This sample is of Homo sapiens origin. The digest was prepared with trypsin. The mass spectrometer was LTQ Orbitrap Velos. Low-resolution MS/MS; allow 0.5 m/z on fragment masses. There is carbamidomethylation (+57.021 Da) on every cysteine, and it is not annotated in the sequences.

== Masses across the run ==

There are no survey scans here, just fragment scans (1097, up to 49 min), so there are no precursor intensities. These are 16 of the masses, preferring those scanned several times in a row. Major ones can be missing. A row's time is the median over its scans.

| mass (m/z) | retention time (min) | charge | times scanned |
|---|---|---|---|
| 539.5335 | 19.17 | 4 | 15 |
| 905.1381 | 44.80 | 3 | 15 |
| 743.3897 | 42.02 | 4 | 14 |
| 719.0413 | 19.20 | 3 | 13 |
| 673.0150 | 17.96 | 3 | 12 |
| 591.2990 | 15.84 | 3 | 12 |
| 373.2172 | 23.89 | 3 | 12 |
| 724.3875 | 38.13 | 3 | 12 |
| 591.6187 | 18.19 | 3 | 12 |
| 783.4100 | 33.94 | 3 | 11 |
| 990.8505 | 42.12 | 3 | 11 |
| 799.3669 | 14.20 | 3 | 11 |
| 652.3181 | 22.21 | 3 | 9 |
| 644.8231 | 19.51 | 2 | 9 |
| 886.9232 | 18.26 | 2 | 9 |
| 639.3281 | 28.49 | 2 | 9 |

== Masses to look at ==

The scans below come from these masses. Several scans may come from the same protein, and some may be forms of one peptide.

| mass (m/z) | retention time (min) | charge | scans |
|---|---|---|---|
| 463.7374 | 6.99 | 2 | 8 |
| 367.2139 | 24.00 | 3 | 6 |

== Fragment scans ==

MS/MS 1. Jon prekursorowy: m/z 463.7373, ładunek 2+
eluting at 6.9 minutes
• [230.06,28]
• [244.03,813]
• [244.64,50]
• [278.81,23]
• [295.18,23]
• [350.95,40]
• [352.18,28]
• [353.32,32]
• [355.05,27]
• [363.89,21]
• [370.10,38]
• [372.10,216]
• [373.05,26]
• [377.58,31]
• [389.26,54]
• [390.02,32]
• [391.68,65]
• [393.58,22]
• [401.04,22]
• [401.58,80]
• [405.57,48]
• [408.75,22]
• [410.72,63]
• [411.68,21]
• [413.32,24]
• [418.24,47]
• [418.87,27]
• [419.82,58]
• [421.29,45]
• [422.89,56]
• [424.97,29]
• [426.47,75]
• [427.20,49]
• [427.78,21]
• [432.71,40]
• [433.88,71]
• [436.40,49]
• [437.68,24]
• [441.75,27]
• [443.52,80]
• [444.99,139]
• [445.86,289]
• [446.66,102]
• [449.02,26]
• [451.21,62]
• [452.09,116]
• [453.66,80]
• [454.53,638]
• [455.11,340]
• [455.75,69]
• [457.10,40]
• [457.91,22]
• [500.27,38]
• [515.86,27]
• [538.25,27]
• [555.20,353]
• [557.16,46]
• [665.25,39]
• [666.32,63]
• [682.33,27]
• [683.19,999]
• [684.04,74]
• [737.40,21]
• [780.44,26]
Labelled peaks: -
Matches: none found

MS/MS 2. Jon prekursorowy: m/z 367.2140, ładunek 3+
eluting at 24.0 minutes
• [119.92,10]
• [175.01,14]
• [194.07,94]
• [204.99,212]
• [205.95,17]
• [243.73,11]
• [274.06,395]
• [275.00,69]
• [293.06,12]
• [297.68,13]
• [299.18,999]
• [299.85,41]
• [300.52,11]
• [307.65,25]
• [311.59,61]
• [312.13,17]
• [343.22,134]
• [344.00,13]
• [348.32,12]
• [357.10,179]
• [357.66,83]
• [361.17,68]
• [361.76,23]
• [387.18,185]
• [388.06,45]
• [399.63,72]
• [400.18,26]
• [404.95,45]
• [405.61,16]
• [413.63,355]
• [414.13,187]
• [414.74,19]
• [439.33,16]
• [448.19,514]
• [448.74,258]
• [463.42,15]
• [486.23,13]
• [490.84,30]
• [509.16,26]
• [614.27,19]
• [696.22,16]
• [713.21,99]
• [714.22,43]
Labelled peaks:
y7 2+ 400.18
b8 2+ 413.63
y6 2+ or b7 2+ 357.10
prec-H2O 3+ 361.17
Matches:
1) QTASPARLQK (weak)
2) GAAVSNNIVVR (very weak)
From: Protein MCM10 homolog (MCM10, Q7L590), if the peptide is right

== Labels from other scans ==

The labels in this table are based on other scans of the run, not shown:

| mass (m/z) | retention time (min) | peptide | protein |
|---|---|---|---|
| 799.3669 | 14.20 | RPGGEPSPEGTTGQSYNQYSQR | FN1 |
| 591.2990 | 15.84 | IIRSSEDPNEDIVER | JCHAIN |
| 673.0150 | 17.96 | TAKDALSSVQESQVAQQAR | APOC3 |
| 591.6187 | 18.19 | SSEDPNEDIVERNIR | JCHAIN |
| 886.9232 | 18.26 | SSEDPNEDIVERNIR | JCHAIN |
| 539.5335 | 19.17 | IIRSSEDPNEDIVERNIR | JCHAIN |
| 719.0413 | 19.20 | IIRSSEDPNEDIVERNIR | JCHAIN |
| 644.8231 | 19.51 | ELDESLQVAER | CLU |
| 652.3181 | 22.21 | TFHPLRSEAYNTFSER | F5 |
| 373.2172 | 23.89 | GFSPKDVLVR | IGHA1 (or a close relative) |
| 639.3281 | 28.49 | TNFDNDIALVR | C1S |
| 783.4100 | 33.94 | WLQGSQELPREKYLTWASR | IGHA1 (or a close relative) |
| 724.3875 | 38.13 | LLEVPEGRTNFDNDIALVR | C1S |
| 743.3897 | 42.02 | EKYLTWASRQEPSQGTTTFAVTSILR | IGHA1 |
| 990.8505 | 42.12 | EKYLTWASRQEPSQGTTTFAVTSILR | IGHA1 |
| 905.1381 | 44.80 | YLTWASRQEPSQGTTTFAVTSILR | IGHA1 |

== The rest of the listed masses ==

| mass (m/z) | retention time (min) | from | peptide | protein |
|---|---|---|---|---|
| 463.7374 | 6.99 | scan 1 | no label | - |
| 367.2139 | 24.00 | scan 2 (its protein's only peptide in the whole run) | QTASPARLQK (only a guess) | MCM10, if the peptide is right (rests on one peptide) |